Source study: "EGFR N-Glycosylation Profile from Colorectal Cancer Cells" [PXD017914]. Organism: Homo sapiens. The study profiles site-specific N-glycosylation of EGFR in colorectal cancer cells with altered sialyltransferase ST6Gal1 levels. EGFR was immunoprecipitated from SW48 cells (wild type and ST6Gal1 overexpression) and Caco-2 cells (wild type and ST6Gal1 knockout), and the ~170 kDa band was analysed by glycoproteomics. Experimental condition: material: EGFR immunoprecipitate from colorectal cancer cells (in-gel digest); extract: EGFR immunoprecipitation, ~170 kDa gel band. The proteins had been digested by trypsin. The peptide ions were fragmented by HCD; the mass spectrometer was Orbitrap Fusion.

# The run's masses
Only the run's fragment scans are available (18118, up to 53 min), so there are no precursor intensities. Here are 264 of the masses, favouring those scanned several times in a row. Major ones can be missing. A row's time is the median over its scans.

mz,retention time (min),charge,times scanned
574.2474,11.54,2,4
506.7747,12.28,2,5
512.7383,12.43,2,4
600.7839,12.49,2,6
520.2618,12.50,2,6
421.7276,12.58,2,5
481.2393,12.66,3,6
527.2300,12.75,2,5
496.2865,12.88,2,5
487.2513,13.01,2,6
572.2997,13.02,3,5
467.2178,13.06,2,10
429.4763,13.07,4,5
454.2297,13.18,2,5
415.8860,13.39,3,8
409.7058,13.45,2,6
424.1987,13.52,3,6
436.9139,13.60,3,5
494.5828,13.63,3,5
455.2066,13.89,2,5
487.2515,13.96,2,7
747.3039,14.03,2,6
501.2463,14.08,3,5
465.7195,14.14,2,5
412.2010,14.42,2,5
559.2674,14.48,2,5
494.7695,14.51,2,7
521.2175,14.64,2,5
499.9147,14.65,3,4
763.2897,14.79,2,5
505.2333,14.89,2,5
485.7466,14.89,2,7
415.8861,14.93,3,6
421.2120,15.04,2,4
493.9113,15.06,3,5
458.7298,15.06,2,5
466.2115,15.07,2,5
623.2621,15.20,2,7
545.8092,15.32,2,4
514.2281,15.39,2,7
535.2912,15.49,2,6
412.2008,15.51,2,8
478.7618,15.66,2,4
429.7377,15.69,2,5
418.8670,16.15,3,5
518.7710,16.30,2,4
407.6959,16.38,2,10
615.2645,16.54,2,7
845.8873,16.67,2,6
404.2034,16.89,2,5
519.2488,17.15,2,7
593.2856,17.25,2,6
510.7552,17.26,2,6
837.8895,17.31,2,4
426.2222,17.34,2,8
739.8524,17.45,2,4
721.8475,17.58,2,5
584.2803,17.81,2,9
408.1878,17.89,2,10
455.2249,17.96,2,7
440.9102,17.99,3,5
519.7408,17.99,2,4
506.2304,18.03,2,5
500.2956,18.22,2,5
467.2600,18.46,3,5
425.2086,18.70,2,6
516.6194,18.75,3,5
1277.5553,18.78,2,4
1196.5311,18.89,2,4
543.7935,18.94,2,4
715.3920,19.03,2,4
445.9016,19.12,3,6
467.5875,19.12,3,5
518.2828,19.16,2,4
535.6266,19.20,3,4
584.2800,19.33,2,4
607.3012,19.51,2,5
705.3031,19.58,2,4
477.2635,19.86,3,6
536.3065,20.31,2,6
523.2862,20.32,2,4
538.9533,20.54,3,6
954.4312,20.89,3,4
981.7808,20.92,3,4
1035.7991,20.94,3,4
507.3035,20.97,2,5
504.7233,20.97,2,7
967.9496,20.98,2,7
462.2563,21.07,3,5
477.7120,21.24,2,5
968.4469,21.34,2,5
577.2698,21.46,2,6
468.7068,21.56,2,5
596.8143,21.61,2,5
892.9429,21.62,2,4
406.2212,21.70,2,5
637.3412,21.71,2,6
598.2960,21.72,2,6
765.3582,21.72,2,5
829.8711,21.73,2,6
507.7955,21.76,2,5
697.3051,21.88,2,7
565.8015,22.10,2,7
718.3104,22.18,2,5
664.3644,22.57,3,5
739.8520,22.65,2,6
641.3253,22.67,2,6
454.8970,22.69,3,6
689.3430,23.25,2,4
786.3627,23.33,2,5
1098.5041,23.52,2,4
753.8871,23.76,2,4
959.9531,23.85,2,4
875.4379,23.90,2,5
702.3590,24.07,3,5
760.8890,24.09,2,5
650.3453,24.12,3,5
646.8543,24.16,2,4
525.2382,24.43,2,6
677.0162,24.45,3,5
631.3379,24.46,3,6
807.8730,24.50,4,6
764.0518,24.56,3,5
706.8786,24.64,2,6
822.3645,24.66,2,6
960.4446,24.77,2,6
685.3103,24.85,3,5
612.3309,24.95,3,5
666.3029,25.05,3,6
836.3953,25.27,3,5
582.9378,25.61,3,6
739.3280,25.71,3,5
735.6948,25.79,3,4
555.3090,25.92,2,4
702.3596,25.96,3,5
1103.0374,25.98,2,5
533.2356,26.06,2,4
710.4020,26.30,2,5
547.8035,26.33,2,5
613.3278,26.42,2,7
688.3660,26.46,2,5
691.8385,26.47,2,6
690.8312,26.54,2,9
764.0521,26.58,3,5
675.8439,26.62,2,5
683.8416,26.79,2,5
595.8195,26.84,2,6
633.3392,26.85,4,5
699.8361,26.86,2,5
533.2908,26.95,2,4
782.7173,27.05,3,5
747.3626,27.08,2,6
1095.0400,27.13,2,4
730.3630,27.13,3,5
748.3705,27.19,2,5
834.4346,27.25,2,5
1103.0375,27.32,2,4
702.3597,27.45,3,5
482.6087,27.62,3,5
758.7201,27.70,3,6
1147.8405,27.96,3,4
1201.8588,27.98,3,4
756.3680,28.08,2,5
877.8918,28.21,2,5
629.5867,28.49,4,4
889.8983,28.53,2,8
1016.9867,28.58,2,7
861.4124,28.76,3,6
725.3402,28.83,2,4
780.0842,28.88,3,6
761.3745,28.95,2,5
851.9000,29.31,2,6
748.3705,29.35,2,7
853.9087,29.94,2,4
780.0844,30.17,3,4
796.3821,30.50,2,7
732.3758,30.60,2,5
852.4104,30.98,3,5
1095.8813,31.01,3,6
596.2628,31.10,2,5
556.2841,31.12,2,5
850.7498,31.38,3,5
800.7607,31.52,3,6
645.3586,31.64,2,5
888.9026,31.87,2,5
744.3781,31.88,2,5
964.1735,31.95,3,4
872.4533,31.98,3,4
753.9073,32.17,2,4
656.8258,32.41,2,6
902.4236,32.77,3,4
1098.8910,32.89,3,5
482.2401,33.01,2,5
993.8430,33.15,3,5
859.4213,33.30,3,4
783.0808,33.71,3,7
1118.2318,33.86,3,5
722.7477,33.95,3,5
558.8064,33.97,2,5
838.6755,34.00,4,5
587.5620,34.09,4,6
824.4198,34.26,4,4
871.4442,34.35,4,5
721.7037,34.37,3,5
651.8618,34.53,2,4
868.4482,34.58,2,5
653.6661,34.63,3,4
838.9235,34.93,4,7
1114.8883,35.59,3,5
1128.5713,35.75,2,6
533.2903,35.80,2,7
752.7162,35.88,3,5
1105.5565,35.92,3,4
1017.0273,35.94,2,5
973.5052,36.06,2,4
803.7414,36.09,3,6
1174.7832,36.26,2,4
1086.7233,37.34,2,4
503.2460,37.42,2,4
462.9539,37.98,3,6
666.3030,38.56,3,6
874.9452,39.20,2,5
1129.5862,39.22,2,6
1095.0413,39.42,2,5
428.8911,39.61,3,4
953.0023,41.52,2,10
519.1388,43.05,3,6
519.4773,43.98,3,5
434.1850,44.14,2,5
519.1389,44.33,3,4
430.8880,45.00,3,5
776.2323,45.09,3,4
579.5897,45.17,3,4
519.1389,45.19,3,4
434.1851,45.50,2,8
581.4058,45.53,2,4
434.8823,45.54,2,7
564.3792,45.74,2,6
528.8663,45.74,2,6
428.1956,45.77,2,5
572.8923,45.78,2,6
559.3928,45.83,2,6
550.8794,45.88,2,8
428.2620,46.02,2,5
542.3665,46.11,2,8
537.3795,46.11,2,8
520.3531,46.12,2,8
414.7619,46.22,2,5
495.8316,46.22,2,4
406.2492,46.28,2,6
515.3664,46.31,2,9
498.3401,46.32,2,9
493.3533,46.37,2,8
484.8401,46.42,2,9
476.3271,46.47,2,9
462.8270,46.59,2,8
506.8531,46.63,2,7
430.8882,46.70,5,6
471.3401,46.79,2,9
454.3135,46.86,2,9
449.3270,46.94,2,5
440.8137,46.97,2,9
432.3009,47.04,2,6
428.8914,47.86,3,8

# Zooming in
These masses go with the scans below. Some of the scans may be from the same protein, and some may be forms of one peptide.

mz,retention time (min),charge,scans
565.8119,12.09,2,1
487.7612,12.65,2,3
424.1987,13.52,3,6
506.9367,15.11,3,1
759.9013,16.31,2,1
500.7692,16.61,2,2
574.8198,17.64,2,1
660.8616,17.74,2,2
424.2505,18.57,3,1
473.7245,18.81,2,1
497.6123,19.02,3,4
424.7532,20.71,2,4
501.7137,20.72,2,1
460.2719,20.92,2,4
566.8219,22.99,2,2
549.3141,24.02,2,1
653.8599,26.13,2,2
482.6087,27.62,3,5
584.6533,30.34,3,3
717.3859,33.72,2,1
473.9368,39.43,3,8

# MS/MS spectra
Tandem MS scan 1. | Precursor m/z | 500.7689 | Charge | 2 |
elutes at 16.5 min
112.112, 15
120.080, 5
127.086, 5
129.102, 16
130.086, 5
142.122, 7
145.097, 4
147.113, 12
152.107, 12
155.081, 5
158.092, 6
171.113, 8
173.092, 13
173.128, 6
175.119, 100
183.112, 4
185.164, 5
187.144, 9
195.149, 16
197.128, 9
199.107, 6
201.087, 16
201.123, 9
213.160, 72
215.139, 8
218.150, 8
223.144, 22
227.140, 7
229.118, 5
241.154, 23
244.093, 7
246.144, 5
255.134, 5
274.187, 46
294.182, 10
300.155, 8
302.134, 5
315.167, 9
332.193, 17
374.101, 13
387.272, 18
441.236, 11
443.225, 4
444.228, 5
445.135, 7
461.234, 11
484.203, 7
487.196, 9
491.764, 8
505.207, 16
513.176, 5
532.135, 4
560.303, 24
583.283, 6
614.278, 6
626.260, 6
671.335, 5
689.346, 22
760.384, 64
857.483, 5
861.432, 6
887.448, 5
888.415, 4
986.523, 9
Candidates, best first:
1) [Delta:H(2)C(2)]-LTAEVENAK, probable
Source protein: Keratin, type II cuticular Hb3 (KRT83, P78385) (or a close relative), a common contaminant
Fragment ions: 213.160 a2, 760.384 y7, 560.303 y5, 241.154 b2, 689.346 y6, 223.144 b2-H2O, 332.193 y3, 201.087 internal-AE, 129.102 y1-H2O, 112.112 a1, 173.092 internal-TA, 147.113 y1, 461.234 y4, 441.236 b4, 294.182 b3-H2O, 201.123 y2-NH3, 315.167 y3-NH3, 491.764 precursor-H2O 2+, 300.155 internal-AEV, 218.150 y2, 244.093 internal-EN, 861.432 y8, 671.335 y6-H2O, 302.134 internal-TAE, 130.086 y1-NH3, 229.118 internal-EV, 155.081 internal-TA-H2O, 443.225 y4-H2O, 145.097 internal-TA-CO

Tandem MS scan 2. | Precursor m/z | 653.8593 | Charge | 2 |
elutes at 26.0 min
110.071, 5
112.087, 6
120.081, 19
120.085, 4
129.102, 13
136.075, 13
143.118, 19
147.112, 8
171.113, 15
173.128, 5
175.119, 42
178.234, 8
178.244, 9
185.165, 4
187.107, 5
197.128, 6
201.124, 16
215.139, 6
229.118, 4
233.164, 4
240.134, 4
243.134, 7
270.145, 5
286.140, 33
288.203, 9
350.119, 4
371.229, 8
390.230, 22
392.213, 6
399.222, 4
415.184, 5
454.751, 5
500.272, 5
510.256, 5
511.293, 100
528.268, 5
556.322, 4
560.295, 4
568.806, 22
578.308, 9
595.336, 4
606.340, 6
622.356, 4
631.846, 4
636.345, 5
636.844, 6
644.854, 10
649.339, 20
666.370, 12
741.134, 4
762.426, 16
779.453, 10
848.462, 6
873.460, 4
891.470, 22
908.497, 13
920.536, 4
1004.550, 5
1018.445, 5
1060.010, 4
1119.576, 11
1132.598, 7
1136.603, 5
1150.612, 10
Candidates, best first:
1) GLDIEIATYRR, confident
Source protein: Keratin, type II cuticular Hb3 (KRT83, P78385) (or a close relative), a common contaminant
Fragment ions: 511.293 y8 2+, 175.119 y1, 286.140 b3, 390.230 y6 2+, 568.806 y9 2+, 891.470 y7-NH3, 649.339 y5-NH3, 143.118 a2, 201.124 internal-LD-CO, 762.426 y6-NH3, 171.113 b2, 136.075 Imm-Y, 908.497 y7, 666.370 y5, 1119.576 y9-NH3, 779.453 y6, 644.854 precursor-H2O 2+, 578.308 y4-NH3, 371.229 a4, 1132.598 b10, 243.134 internal-IE, 112.087 Imm-R-NH3, 215.139 internal-IE-CO, 1004.550 y8-NH3, 454.751 y7 2+, 500.272 a5, 528.268 b5, 510.256 b5-H2O, 1136.603 y9, 595.336 y4, 229.118 internal-LD, 560.295 y9-NH3 2+, 399.222 b4

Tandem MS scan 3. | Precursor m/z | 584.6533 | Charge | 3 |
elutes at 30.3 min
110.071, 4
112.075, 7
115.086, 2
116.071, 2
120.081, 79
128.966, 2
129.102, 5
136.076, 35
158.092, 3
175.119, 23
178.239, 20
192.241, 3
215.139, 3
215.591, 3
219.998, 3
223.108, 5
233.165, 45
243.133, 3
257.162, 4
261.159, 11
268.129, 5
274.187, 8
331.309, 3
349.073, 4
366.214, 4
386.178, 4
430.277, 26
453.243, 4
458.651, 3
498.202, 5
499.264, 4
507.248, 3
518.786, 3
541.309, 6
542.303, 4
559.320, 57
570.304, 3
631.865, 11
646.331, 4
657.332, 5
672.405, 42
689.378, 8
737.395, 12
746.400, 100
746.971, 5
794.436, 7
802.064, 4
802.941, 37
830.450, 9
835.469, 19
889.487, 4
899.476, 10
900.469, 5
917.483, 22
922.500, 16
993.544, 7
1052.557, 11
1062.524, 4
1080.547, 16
Candidates, best first:
1) FLNDRLAN[Deamidated]YLEKVR, probable
Source protein: Keratin, type I cuticular Ha6 (KRT36, O76013) (or a close relative), a common contaminant
Fragment ions: 746.400 y12 2+, 120.081 Imm-F, 233.165 a2, 802.941 y13 2+, 136.076 Imm-Y, 175.119 y1, 922.500 y7, 737.395 y12-H2O 2+, 261.159 b2, 631.865 y10 2+, 830.450 b7, 274.187 y2, 689.378 y11 2+, 794.436 y13-NH3 2+, 993.544 y8, 386.178 internal-NDR, 646.331 b5, 453.243 y7-NH3 2+, 257.162 y2-NH3, 499.264 internal-LNDR, 243.133 internal-LE, 215.139 internal-LE-CO, 158.092 y1-NH3

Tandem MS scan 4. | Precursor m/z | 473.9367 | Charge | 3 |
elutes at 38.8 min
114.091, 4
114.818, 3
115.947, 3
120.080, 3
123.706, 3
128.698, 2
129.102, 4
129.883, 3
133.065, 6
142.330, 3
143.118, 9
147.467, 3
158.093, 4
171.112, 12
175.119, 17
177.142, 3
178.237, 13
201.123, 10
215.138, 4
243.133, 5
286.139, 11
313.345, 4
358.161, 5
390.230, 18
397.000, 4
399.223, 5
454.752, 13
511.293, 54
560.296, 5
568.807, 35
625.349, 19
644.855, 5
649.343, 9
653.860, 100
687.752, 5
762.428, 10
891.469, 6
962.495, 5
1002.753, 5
Compared with scan 2, the neutral mass is about 113.08 Da heavier. Recurring here: that scan's y1, y6 2+, y7 2+, y8 2+ and y9 2+. Shifted by that mass: scan 2's b3 to 399.223 (b4 here).
Candidates, best first:
1) LGLDIEIATYRR, confident
Source protein: Keratin, type II cuticular Hb3 (KRT83, P78385) (or a close relative), a common contaminant
Fragment ions: 653.860 y11 2+, 511.293 y8 2+, 568.807 y9 2+, 625.349 y10 2+, 390.230 y6 2+, 175.119 y1, 454.752 y7 2+, 171.112 b2, 286.139 internal-GLD, 762.428 y6-NH3, 649.343 y5-NH3, 143.118 a2, 891.469 y7-NH3, 358.161 internal-DIE, 560.296 y9-NH3 2+, 399.223 b4, 644.855 y11-H2O 2+, 243.133 internal-IE, 215.138 internal-IE-CO, 158.093 y1-NH3

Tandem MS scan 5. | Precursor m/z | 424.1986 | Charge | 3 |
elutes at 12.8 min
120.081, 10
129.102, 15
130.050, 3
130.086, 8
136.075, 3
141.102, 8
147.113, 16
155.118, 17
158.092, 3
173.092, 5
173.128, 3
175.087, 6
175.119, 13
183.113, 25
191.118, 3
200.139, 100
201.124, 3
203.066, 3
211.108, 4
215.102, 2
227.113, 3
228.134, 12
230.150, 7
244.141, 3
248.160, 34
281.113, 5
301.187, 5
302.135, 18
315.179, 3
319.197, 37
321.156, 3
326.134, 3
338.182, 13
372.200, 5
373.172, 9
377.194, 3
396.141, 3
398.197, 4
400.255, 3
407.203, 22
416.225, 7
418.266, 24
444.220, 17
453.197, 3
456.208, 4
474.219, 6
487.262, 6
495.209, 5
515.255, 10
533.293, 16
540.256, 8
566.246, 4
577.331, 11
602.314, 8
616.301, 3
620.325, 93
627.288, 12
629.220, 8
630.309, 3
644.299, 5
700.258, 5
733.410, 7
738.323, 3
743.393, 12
Candidates, best first:
1) SRAEAESW[Oxidation]YR, possible
Source protein: Keratin, type II cuticular Hb3 (KRT83, P78385) (or a close relative), a common contaminant, if the peptide is right
Fragment ions: 444.220 b4, 338.182 y2, 175.119 y1, 627.288 y4, 515.255 b5, 540.256 y3, 416.225 a4, 487.262 a5, 644.299 b6, 738.323 y5-H2O, 321.156 y2-NH3, 315.179 b3, 244.141 b2, 616.301 a6, 227.113 b2-NH3, 136.075 Imm-Y, 158.092 b3 2+

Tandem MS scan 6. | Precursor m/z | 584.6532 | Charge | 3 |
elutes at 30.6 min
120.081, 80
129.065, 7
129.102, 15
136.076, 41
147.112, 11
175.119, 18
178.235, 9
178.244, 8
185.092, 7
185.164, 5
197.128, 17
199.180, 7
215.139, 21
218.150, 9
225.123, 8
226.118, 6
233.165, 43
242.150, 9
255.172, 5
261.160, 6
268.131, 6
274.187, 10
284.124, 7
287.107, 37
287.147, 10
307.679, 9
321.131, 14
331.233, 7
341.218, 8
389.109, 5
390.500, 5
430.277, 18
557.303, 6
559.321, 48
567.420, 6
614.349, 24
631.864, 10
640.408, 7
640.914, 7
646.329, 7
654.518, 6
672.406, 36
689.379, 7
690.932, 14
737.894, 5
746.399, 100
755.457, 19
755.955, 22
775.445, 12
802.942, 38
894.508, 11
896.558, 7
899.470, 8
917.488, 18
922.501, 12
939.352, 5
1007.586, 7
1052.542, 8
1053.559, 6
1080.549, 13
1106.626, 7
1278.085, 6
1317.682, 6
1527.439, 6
The same precursor as scan 3 and at about the same time. The peaks in common include scan 3's b5, y1, y2, y7, y10 2+, y11 2+, y12 2+ and y13 2+.
Candidates, best first:
1) FLNDRLAN[Deamidated]YLEKVR, probable
Source protein: Keratin, type I cuticular Ha6 (KRT36, O76013) (or a close relative), a common contaminant
Fragment ions: 746.399 y12 2+, 120.081 Imm-F, 233.165 a2, 136.076 Imm-Y, 802.942 y13 2+, 175.119 y1, 922.501 y7, 274.187 y2, 631.864 y10 2+, 646.329 b5, 689.379 y11 2+, 1106.626 y9, 261.160 b2

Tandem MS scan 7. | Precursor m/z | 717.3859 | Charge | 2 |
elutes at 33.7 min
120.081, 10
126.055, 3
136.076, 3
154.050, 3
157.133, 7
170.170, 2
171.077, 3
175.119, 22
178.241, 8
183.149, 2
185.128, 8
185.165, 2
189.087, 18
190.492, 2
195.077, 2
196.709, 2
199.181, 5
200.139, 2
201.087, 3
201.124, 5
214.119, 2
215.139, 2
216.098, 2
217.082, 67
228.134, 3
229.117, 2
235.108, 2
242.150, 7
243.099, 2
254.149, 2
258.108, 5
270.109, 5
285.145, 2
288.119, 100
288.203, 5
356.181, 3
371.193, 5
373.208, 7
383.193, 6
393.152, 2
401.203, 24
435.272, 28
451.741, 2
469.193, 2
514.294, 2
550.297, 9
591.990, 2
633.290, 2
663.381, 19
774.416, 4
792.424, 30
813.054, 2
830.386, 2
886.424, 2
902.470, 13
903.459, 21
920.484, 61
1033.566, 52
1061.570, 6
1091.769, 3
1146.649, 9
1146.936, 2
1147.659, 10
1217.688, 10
Candidates, best first:
1) SEALIQEIDFLR, confident
Fragment ions: 288.119 b3, 217.082 b2, 920.484 y7, 1033.566 y8, 792.424 y6, 435.272 y3, 401.203 b4, 175.119 y1, 903.459 y7-NH3, 663.381 y5, 189.087 a2, 902.470 y7-H2O, 1147.659 y9 13C, 120.081 Imm-F, 1217.688 y10, 1146.649 y9, 550.297 y4, 185.128 internal-AL, 242.150 internal-IQ, 373.208 a4, 157.133 internal-AL-CO, 383.193 b4-H2O, 288.203 y2, 201.124 internal-ID-CO, 270.109 b3-H2O, 371.193 internal-IQE, 258.108 internal-QE, 774.416 y6-H2O, 201.087 internal-EA, 451.741 y7-H2O 2+, 229.117 internal-ID

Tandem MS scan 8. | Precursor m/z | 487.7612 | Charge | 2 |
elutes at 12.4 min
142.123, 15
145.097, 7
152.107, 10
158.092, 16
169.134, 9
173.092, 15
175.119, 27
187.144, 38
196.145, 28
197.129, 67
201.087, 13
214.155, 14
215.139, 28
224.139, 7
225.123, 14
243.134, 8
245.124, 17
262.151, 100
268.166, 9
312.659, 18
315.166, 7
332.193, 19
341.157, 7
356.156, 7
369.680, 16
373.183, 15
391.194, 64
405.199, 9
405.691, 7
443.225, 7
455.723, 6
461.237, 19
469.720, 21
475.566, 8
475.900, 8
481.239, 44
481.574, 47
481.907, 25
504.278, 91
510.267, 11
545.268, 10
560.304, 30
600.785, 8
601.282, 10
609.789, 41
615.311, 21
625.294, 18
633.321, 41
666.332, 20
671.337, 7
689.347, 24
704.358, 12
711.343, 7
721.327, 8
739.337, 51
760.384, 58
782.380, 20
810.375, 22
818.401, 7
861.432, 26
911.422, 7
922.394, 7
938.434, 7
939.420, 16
Compared with scan 1, this peptide measures about 26.02 Da lighter. The peaks in common include that scan's y3, y4, y5, y6, y7 and y8. Shifted by that mass: that scan's b2 to 215.139.
Candidates, best first:
1) LTAEVENAK, confident
Source protein: Keratin, type II cuticular Hb3 (KRT83, P78385) (or a close relative), a common contaminant
Fragment ions: 197.129 b2-H2O, 760.384 y7, 187.144 a2, 560.304 y5, 215.139 b2, 861.432 y8, 689.347 y6, 461.237 y4, 332.193 y3, 268.166 b3-H2O, 671.337 y6-H2O, 443.225 y4-H2O, 315.166 y3-NH3

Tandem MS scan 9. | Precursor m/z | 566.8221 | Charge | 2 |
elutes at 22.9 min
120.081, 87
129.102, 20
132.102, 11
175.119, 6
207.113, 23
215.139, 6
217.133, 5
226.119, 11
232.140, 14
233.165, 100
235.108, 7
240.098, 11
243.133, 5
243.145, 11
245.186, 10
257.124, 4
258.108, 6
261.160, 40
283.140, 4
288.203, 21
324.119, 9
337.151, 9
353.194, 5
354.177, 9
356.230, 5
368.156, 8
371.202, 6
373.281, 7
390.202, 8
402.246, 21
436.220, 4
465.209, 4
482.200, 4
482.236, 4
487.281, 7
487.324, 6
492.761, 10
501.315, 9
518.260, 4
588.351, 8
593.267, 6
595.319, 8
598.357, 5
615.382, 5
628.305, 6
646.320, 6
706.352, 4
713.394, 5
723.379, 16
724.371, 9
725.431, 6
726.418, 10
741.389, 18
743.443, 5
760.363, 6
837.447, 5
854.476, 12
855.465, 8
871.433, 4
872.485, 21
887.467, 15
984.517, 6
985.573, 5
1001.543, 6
Candidates, best first:
1) FLEQQNKLL, probable
2) FLEQQNKIL, unlikely
Leucine and isoleucine cannot be told apart here.
Source protein: Keratin, type II cuticular Hb3 (KRT83, P78385) (or a close relative), a common contaminant
Fragment ions, assuming the first: 233.165 a2, 120.081 Imm-F, 261.160 b2, 872.485 y7, 854.476 y7-H2O, 132.102 y1, 243.145 internal-NK, 240.098 internal-EQ-H2O, 726.418 y6-NH3, 245.186 y2, 492.761 b8-NH3 2+, 390.202 b3, 855.465 y7-NH3, 373.281 y3, 984.517 b8-NH3, 258.108 internal-EQ, 646.320 b5, 487.324 y4, 215.139 internal-LE-CO, 371.202 internal-QNK, 628.305 b5-H2O, 1001.543 b8, 760.363 b6, 615.382 y5, 243.133 internal-LE, 985.573 y8, 356.230 internal-NKL, 598.357 y5-NH3, 743.443 y6, 518.260 b4, 871.433 b7-NH3, 257.124 internal-QQ, 436.220 b7-NH3 2+

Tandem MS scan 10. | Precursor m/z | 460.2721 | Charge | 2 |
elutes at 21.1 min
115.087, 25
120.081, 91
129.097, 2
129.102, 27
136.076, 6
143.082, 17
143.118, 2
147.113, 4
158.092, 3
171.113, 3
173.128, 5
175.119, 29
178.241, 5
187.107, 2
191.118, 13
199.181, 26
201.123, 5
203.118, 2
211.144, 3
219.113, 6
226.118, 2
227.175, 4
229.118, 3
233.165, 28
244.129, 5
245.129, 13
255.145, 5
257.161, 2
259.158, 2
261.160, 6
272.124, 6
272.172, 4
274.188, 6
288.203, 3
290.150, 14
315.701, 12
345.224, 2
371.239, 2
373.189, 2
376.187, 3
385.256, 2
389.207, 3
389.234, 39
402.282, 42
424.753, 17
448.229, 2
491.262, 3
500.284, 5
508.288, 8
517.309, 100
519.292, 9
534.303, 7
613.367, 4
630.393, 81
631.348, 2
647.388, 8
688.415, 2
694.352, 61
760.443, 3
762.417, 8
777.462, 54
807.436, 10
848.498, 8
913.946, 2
Candidates, best first:
1) AAFIDKVR, confident
Source protein: Keratin, type II cuticular Hb3 (KRT83, P78385) (or a close relative), a common contaminant
Fragment ions: 517.309 y4, 120.081 Imm-F, 630.393 y5, 777.462 y6, 402.282 y3, 389.234 y6 2+, 175.119 y1, 233.165 internal-FI-CO, 115.087 a2, 143.082 b2, 424.753 y7 2+, 290.150 b3, 191.118 internal-AF-CO, 315.701 y5 2+, 848.498 y7, 274.188 y2, 261.160 internal-FI, 219.113 internal-AF, 244.129 internal-DK, 201.123 internal-ID-CO, 500.284 y4-NH3, 613.367 y5-NH3, 158.092 y1-NH3, 229.118 internal-ID, 376.187 internal-FID, 259.158 y4 2+, 257.161 y2-NH3, 385.256 y3-NH3

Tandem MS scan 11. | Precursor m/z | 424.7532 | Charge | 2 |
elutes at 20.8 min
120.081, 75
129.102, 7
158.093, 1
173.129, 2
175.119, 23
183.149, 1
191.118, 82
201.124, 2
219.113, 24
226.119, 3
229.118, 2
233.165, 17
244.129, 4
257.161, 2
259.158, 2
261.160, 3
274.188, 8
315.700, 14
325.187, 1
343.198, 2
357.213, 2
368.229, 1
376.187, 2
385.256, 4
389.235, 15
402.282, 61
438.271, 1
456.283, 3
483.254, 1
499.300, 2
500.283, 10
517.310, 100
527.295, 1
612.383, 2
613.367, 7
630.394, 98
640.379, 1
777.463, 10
Compared with scan 10, this peptide measures about 71.04 Da lighter. Shared peaks include scan 10's y2, y3, y4, y4 2+, y5, y5 2+, y6 and y6 2+. Shifted by that mass: that scan's b3 to 219.113 (b2 here).
Candidates, best first:
1) AFIDKVR, confident
Source protein: Keratin, type II cuticular Hb3 (KRT83, P78385) (or a close relative), a common contaminant
Fragment ions: 517.310 y4, 630.394 y5, 191.118 a2, 120.081 Imm-F, 402.282 y3, 219.113 b2, 175.119 y1, 233.165 internal-FI-CO, 389.235 y6 2+, 315.700 y5 2+, 500.283 y4-NH3, 777.463 y6, 274.188 y2, 613.367 y5-NH3, 244.129 internal-DK, 385.256 y3-NH3, 456.283 internal-IDKV, 261.160 internal-FI, 229.118 internal-ID, 259.158 y4 2+, 499.300 y4-H2O, 343.198 internal-DKV, 612.383 y5-H2O, 201.124 internal-ID-CO, 257.161 y2-NH3, 357.213 internal-IDK, 376.187 internal-FID, 158.093 y1-NH3

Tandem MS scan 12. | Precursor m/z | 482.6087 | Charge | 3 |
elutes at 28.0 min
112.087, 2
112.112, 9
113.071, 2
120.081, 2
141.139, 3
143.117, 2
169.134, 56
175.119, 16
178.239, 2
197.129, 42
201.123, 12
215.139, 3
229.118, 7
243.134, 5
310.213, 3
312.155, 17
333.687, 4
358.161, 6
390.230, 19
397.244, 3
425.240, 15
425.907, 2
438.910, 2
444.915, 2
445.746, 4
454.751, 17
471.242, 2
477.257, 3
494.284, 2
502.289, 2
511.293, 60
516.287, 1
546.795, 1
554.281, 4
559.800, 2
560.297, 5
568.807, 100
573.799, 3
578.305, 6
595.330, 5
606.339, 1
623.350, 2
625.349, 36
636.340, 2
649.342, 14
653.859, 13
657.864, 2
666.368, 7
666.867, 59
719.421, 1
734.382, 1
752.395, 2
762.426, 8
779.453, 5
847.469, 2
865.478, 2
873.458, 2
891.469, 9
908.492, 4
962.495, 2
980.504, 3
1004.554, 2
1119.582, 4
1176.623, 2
Compared with scan 4, the neutral mass is about 26.02 Da heavier. The peaks in common include that scan's y1, y6 2+, y7 2+, y8 2+, y9 2+, y10 2+ and y11 2+. Shifted by that mass: scan 4's b2 to 197.129, b4 to 425.240.
Candidates, best first:
1) [Delta:H(2)C(2)]-LGLDIEIATYRR, probable
Source protein: Keratin, type II cuticular Hb3 (KRT83, P78385) (or a close relative), a common contaminant
Fragment ions: 568.807 y9 2+, 511.293 y8 2+, 169.134 a2, 197.129 b2, 625.349 y10 2+, 390.230 y6 2+, 454.751 y7 2+, 175.119 y1, 425.240 b4, 649.342 y5-NH3, 653.859 y11 2+, 201.123 internal-LD-CO, 112.112 a1, 891.469 y7-NH3, 229.118 internal-LD, 666.368 y5, 358.161 internal-DIE, 578.305 y4-NH3, 779.453 y6, 560.297 y9-NH3 2+, 243.134 internal-IE, 595.330 y4, 445.746 y7-H2O 2+, 333.687 y5 2+, 908.492 y7, 1119.582 y9-NH3, 397.244 a4, 215.139 internal-IE-CO, 310.213 b3, 477.257 y3-NH3, 559.800 y9-H2O 2+, 471.242 internal-LDIE, 112.087 Imm-R-NH3, 494.284 y3, 1004.554 y8-NH3, 502.289 y8-H2O 2+

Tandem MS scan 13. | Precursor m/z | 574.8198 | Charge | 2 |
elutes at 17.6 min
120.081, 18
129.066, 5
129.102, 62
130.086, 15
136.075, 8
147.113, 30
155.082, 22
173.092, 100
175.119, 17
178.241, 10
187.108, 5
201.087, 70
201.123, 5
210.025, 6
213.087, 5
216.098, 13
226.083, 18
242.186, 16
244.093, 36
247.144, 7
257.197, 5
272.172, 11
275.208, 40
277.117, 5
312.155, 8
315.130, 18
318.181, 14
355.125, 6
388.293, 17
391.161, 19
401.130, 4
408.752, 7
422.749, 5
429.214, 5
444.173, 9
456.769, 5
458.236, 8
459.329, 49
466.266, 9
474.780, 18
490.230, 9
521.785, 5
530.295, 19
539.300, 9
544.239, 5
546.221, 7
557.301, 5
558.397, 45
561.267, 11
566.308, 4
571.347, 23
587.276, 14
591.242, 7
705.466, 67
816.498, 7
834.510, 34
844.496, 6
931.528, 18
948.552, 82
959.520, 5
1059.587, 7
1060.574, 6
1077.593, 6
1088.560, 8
Candidates, best first:
1) AENEFVALKK, confident
Source protein: Keratin, type II cuticular Hb3 (KRT83, P78385) (or a close relative), a common contaminant
Fragment ions: 173.092 a2, 948.552 y8, 201.087 b2, 705.466 y6, 129.102 y1-H2O, 459.329 y4, 558.397 y5, 275.208 y2, 244.093 internal-EN, 834.510 y7, 147.113 y1, 530.295 y9-H2O 2+, 391.161 internal-NEF, 931.528 y8-NH3, 120.081 Imm-F, 474.780 y8 2+, 226.083 internal-EN-H2O, 315.130 b3, 388.293 y3, 242.186 internal-LK, 130.086 y1-NH3, 318.181 internal-FVA, 216.098 internal-EN-CO, 466.266 y8-NH3 2+, 444.173 b4, 490.230 internal-NEFV, 539.300 y9 2+, 408.752 y7-H2O 2+, 591.242 b5, 247.144 internal-FV, 1059.587 y9-H2O, 816.498 y7-H2O, 1060.574 y9-NH3, 1077.593 y9, 257.197 y2-H2O, 277.117 internal-EF, 566.308 precursor-NH3 2+

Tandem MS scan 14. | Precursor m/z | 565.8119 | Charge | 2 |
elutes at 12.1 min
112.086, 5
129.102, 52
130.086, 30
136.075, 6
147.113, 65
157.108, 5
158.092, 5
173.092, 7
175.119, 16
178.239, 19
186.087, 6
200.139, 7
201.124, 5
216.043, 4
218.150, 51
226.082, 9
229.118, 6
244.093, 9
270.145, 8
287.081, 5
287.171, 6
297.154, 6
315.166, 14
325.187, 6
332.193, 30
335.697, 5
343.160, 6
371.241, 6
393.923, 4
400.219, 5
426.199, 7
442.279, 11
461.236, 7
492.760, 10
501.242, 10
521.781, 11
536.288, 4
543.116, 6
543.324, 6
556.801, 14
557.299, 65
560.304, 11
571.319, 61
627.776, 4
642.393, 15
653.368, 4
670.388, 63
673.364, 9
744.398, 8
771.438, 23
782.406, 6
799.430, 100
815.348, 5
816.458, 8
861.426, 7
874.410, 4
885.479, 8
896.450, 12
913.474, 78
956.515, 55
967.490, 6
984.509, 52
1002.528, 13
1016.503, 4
Relative to scan 8, the neutral mass is about 156.10 Da heavier. Shared peaks include scan 8's y3, y4, y5 and y8. Moved by the same mass: that scan's b2 to 371.241 (b3 here).
Candidates, best first:
1) RLTAEVENAK, confident
Source protein: Keratin, type II cuticular Hb3 (KRT83, P78385) (or a close relative), a common contaminant
Fragment ions: 799.430 b7, 913.474 b8, 557.299 precursor-NH3 2+, 147.113 y1, 670.388 b6, 571.319 b5, 956.515 a9, 984.509 b9, 129.102 y1-H2O, 218.150 y2, 332.193 y3, 130.086 y1-NH3, 771.438 a7, 642.393 a6, 315.166 y3-NH3, 556.801 precursor-H2O 2+, 896.450 b8-NH3, 560.304 y5, 442.279 b4, 492.760 b9 2+, 244.093 internal-EN, 226.082 internal-EN-H2O, 885.479 a8, 861.426 y8, 200.139 y2-H2O, 461.236 y4, 173.092 internal-TA, 967.490 b9-NH3, 782.406 b7-NH3, 371.241 b3, 229.118 internal-EV, 343.160 internal-VEN, 186.087 internal-NA, 543.324 a5, 158.092 internal-NA-CO, 112.086 Imm-R-NH3, 201.124 y2-NH3, 400.219 b7 2+, 335.697 b6 2+, 653.368 b6-NH3

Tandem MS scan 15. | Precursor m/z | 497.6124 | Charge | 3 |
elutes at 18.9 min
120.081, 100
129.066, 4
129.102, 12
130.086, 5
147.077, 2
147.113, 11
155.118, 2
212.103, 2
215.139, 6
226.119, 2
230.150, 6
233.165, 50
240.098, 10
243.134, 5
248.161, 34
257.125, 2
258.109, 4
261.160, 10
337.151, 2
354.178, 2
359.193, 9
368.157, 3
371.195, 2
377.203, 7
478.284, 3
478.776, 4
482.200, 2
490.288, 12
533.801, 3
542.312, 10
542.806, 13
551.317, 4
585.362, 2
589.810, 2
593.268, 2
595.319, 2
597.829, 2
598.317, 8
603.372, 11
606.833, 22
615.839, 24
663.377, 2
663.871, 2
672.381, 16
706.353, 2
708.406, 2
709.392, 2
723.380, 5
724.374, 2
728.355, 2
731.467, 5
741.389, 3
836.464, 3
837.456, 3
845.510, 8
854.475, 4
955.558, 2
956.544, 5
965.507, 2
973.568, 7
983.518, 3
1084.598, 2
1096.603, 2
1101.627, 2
Against scan 9, the neutral mass is about 358.19 Da heavier. Recurring here: scan 9's b2. Moved by the same mass: that scan's y1 to 490.288 (y4 here), y2 to 603.372 (y5 here), y3 to 731.467 (y6 here), y4 to 845.510 (y7 here), y5 to 973.568 (y8 here).
Candidates, best first:
1) FLEQQNKLLETK, confident
Source protein: Keratin, type II cuticular Hb3 (KRT83, P78385) (or a close relative), a common contaminant
Fragment ions: 120.081 Imm-F, 233.165 a2, 248.161 y2, 615.839 y10 2+, 606.833 y10-H2O 2+, 672.381 y11 2+, 542.806 y9-NH3 2+, 490.288 y4, 129.102 y1-H2O, 603.372 y5, 147.113 y1, 542.312 y9-H2O 2+, 261.160 b2, 240.098 internal-EQ-H2O, 359.193 y3-H2O, 845.510 y7, 377.203 y3, 973.568 y8, 230.150 y2-H2O, 215.139 internal-LE-CO, 243.134 internal-LE, 130.086 y1-NH3, 731.467 y6, 956.544 y8-NH3, 551.317 y9 2+, 258.109 internal-EQ, 478.776 y8-NH3 2+, 478.284 y8-H2O 2+, 663.871 y11-NH3 2+, 1084.598 y9-NH3, 1101.627 y9, 257.125 internal-QQ, 955.558 y8-H2O, 371.195 internal-LEQ, 663.377 y11-H2O 2+, 585.362 y5-H2O

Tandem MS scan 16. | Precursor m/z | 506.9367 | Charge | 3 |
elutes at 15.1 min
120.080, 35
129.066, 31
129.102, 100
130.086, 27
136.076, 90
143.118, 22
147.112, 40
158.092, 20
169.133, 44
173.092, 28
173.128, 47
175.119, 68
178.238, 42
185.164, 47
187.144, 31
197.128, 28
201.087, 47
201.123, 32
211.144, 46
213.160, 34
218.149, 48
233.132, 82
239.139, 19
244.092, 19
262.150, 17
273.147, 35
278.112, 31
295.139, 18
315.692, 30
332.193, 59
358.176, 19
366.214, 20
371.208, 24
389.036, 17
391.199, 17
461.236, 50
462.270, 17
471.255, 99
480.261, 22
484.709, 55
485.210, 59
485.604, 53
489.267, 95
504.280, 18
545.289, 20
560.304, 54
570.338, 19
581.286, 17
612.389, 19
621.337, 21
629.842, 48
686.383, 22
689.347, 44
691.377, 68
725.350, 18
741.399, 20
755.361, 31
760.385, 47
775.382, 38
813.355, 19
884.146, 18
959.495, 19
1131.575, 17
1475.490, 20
Relative to scan 14, the neutral mass is about 388.18 Da heavier. Recurring here: scan 14's y1, y2, y3, y4 and y5. Shifted by that mass: that scan's b5 to 959.495 (b8 here).
Candidates, best first:
1) M[Oxidation]IQRLTAEVENAK, confident
Source protein: Keratin, type II cuticular Hb3 (KRT83, P78385) (or a close relative), a common contaminant
Fragment ions: 129.102 y1-H2O, 233.132 a2, 332.193 y3, 560.304 y5, 485.604 precursor-CH4SO 3+, 461.236 y4, 218.149 y2, 629.842 y11 2+, 760.385 y7, 689.347 y6, 147.112 y1, 273.147 b4 2+, 201.123 y2-NH3, 197.128 b2-CH4SO, 130.086 y1-NH3, 371.208 b6-H2O 2+, 686.383 y12 2+, 545.289 b4, 959.495 b8

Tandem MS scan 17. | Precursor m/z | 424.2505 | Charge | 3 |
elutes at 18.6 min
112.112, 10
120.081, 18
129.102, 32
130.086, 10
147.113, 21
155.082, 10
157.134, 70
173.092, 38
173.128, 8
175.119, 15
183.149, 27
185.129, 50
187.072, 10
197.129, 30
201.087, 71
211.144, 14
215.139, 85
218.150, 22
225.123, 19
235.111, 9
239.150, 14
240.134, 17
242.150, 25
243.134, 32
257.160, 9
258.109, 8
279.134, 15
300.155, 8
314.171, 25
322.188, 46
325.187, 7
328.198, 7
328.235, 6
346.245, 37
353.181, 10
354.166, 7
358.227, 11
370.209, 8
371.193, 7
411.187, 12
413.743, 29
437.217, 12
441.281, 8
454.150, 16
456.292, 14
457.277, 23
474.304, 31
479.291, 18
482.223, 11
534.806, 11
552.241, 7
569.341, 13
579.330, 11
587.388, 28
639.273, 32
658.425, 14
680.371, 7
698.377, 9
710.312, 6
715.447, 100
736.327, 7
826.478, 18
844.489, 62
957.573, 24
Candidates, best first:
1) LAELEGALQKAK, confident
Source protein: Keratin, type II cuticular Hb3 (KRT83, P78385) (or a close relative), a common contaminant
Fragment ions: 715.447 y7, 215.139 internal-EL-CO, 201.087 internal-AE, 157.134 a2, 844.489 y8, 185.129 b2, 173.092 internal-AE-CO, 346.245 y3, 129.102 y1-H2O, 243.134 internal-EL, 474.304 y4, 413.743 y8-H2O 2+, 587.388 y5, 242.150 internal-LQ, 314.171 b3, 957.573 y9, 457.277 y4-NH3, 218.150 y2, 147.113 y1, 225.123 internal-EL-H2O, 826.478 y8-H2O, 479.291 y9 2+, 658.425 y6, 456.292 y4-H2O, 579.330 y11 2+, 534.806 y10-H2O 2+, 358.227 y7 2+, 130.086 y1-NH3, 187.072 internal-EG, 257.160 internal-QK, 258.109 internal-EGA, 370.209 internal-GALQ, 441.281 internal-ALQK, 300.155 internal-LEG, 371.193 internal-LEGA, 328.198 internal-QKA, 328.235 y3-H2O

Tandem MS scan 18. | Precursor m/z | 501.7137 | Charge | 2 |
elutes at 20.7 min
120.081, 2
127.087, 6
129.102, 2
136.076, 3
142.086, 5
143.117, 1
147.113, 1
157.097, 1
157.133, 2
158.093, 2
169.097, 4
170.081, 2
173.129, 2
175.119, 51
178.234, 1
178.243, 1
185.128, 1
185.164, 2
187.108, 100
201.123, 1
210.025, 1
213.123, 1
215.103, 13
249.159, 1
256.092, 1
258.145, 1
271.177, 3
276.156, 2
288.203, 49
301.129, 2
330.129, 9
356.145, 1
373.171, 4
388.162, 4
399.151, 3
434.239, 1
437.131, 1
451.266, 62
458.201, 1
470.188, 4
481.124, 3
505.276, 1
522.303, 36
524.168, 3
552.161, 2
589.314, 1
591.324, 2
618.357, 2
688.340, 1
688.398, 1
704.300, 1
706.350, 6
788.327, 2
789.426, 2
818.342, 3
Candidates, best first:
1) DVDC[Trioxidation]AYLR, probable
Source protein: Keratin, type II cuticular Hb3 (KRT83, P78385) (or a close relative), a common contaminant
Fragment ions: 187.108 a2, 451.266 y3, 175.119 y1, 288.203 y2, 522.303 y4, 215.103 b2, 330.129 b3, 271.177 y2-NH3, 481.124 b4, 136.076 Imm-Y, 524.168 a5, 552.161 b5, 158.093 y1-NH3, 788.327 y6, 434.239 y3-NH3, 505.276 y4-NH3, 437.131 internal-VDC[Trioxidation]A

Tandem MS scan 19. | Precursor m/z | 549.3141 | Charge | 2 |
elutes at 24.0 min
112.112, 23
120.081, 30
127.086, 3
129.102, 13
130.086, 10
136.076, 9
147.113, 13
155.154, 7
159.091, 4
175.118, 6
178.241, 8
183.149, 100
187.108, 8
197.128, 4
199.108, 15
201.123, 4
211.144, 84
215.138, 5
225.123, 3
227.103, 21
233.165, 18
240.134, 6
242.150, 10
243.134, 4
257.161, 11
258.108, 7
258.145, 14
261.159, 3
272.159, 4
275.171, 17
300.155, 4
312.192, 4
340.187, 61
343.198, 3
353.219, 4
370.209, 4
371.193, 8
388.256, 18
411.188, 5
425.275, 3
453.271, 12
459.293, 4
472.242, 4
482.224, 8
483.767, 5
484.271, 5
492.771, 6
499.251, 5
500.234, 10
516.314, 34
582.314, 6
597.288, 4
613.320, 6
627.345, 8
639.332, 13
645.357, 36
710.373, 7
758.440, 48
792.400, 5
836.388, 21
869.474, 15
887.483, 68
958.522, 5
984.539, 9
Candidates, best first:
1) [Delta:H(2)C(2)]-LAELEGALQK, probable
Source protein: Keratin, type II cuticular Hb3 (KRT83, P78385) (or a close relative), a common contaminant
Fragment ions: 183.149 a2, 211.144 b2, 887.483 y8, 340.187 b3, 758.440 y7, 645.357 y6, 516.314 y5, 112.112 a1, 388.256 y3, 275.171 y2, 869.474 y8-H2O, 258.145 y2-NH3, 147.113 y1, 129.102 y1-H2O, 639.332 b6, 453.271 b4, 257.161 y2-H2O, 130.086 y1-NH3, 242.150 internal-LQ, 371.193 internal-LEGA, 627.345 y6-H2O, 710.373 b7, 258.108 internal-EGA, 582.314 b5, 958.522 y9, 215.138 internal-EL-CO, 243.134 internal-EL, 312.192 a3, 370.209 internal-GALQ, 459.293 y4, 300.155 internal-LEG, 425.275 a4, 225.123 internal-EL-H2O

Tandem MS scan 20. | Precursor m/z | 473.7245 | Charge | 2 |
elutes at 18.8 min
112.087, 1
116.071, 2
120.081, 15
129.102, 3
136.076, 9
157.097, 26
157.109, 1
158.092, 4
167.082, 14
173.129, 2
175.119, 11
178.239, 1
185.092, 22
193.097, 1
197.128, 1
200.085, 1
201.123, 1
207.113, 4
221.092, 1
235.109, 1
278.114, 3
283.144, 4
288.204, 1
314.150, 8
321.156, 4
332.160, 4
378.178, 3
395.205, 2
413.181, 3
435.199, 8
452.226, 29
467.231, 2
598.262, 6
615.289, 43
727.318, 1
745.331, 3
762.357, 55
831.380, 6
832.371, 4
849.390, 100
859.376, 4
Candidates, best first:
1) [Delta:H(2)C(2)]-ASFNNPDR, likely
Source protein: UV excision repair protein RAD23 homolog B (RAD23B, P54727), if the peptide is right
Fragment ions: 849.390 y7, 762.357 y6, 615.289 y5, 157.097 a2, 185.092 b2, 120.081 Imm-F, 167.082 b2-H2O, 175.119 y1, 314.150 b3-H2O, 831.380 y7-H2O, 598.262 y5-NH3, 207.113 internal-SF-CO, 332.160 b3, 832.371 y7-NH3, 158.092 y1-NH3, 745.331 y6-NH3, 235.109 internal-SF, 157.109 y1-H2O, 112.087 Imm-R-NH3

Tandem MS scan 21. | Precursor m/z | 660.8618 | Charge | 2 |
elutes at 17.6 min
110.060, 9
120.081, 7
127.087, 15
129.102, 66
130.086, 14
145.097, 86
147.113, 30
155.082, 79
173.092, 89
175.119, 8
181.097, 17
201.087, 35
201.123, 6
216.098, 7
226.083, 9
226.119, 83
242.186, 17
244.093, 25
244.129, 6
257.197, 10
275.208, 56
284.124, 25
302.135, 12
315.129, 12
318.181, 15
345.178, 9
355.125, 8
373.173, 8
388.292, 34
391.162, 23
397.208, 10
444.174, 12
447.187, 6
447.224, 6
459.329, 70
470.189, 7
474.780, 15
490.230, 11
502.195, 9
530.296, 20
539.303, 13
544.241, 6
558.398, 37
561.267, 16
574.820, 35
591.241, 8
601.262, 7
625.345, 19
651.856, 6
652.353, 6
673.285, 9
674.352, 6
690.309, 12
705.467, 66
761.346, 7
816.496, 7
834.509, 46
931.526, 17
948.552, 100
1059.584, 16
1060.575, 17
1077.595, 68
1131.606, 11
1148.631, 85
Relative to scan 13, the neutral mass is about 172.08 Da heavier. Shared peaks include scan 13's y4, y5, y6, y7, y8, y8 2+, y9 and y9 2+. Shifted by that mass: that scan's b2 to 373.173 (b4 here).
Candidates, best first:
1) ATAENEFVALKK, confident
Source protein: Keratin, type II cuticular Hb3 (KRT83, P78385) (or a close relative), a common contaminant
Fragment ions: 948.552 y8, 173.092 b2, 145.097 a2, 1148.631 y10, 226.119 b3-H2O, 155.082 b2-H2O, 459.329 y4, 1077.595 y9, 129.102 y1-H2O, 705.467 y6, 275.208 y2, 834.509 y7, 558.398 y5, 201.087 internal-AE, 574.820 y10 2+, 388.292 y3, 147.113 y1, 284.124 internal-TAE-H2O, 244.093 internal-EN, 391.162 internal-NEF, 530.296 y9-H2O 2+, 625.345 y11 2+, 1060.575 y9-NH3, 931.526 y8-NH3, 242.186 internal-LK, 1059.584 y9-H2O, 318.181 internal-FVA, 474.780 y8 2+, 130.086 y1-NH3, 539.303 y9 2+, 315.129 internal-AEN, 302.135 internal-TAE, 444.174 internal-AENE, 490.230 internal-NEFV, 1131.606 y10-NH3, 257.197 y2-H2O, 345.178 a4, 226.083 internal-EN-H2O, 373.173 b4, 470.189 b5-NH3, 816.496 y7-H2O, 216.098 internal-EN-CO, 120.081 Imm-F, 652.353 precursor-NH3 2+, 447.224 internal-EFVA, 651.856 precursor-H2O 2+, 244.129 b3

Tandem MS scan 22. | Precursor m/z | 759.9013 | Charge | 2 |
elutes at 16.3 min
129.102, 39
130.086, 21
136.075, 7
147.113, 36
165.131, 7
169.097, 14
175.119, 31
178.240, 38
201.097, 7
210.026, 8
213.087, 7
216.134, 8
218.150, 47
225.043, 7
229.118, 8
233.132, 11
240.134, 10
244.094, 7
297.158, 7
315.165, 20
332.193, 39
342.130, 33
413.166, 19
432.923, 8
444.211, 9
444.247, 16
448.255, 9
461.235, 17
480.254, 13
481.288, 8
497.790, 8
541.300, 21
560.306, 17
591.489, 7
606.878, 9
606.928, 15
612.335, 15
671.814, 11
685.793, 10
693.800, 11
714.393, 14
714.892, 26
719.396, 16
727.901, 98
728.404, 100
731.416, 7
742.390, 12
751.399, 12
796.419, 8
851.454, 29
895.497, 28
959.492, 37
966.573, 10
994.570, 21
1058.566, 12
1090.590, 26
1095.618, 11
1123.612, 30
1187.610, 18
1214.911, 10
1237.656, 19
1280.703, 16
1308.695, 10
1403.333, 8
Same neutral mass as scan 16, in a different charge state. Shared peaks include that scan's b8, y1, y2, y3, y4 and y5.
Candidates, best first:
1) M[Oxidation]IQRLTAEVENAK, probable
Source protein: Keratin, type II cuticular Hb3 (KRT83, P78385) (or a close relative), a common contaminant
Fragment ions: 728.404 precursor-CH4SO 2+ 13C, 727.901 precursor-CH4SO 2+, 218.150 y2, 129.102 y1-H2O, 332.193 y3, 959.492 b8, 147.113 y1, 1123.612 b10-CH4SO, 895.497 b8-CH4SO, 994.570 b9-CH4SO, 130.086 y1-NH3, 315.165 y3-NH3, 1237.656 b11-CH4SO, 1187.610 b10, 461.235 y4, 560.306 y5, 480.254 b8 2+, 742.390 b6-NH3, 1058.566 b9, 233.132 a2, 1308.695 b12-CH4SO, 444.211 y4-NH3, 481.288 b4-CH4SO

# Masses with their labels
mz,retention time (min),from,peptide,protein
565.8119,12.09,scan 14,RLTAEVENAK,"KRT83 (or a close relative), a contaminant"
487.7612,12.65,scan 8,LTAEVENAK,"KRT83 (or a close relative), a contaminant"
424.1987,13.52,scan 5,SRAEAESW[Oxidation]YR (only a guess),"KRT83 (or a close relative), a contaminant, if the peptide is right"
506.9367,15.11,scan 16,M[Oxidation]IQRLTAEVENAK,"KRT83 (or a close relative), a contaminant"
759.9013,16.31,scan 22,M[Oxidation]IQRLTAEVENAK,"KRT83 (or a close relative), a contaminant"
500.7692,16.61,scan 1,[Delta:H(2)C(2)]-LTAEVENAK,"KRT83 (or a close relative), a contaminant"
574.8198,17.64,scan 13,AENEFVALKK,"KRT83 (or a close relative), a contaminant"
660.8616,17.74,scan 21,ATAENEFVALKK,"KRT83 (or a close relative), a contaminant"
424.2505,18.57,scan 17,LAELEGALQKAK,"KRT83 (or a close relative), a contaminant"
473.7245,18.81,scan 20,[Delta:H(2)C(2)]-ASFNNPDR (uncertain),"RAD23B, if the peptide is right"
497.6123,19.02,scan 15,FLEQQNKLLETK,"KRT83 (or a close relative), a contaminant"
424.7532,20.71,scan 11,AFIDKVR,"KRT83 (or a close relative), a contaminant"
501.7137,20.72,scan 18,DVDC[Trioxidation]AYLR,"KRT83 (or a close relative), a contaminant"
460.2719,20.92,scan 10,AAFIDKVR,"KRT83 (or a close relative), a contaminant"
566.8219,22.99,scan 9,FLEQQNKLL,"KRT83 (or a close relative), a contaminant"
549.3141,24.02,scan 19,[Delta:H(2)C(2)]-LAELEGALQK,"KRT83 (or a close relative), a contaminant"
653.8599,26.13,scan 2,GLDIEIATYRR,"KRT83 (or a close relative), a contaminant"
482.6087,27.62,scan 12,[Delta:H(2)C(2)]-LGLDIEIATYRR,"KRT83 (or a close relative), a contaminant"
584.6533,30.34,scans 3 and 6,FLNDRLAN[Deamidated]YLEKVR,"KRT36 (or a close relative), a contaminant"
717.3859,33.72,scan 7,SEALIQEIDFLR,-
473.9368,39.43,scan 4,LGLDIEIATYRR,"KRT83 (or a close relative), a contaminant"

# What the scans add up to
- Scans 1, 2, 4, 8, 9, 10, 11, 12, 13, 14, 15, 16, 17, 18, 19, 21 and 22: 14 peptides of Keratin, type II cuticular Hb3 (KRT83, P78385), a common contaminant. These scans cover residues 123-142, 207-226, 333-345, 373-384 and 402-413 of its 493 residues. Each could also come from a close relative. Scan 5 may belong here too.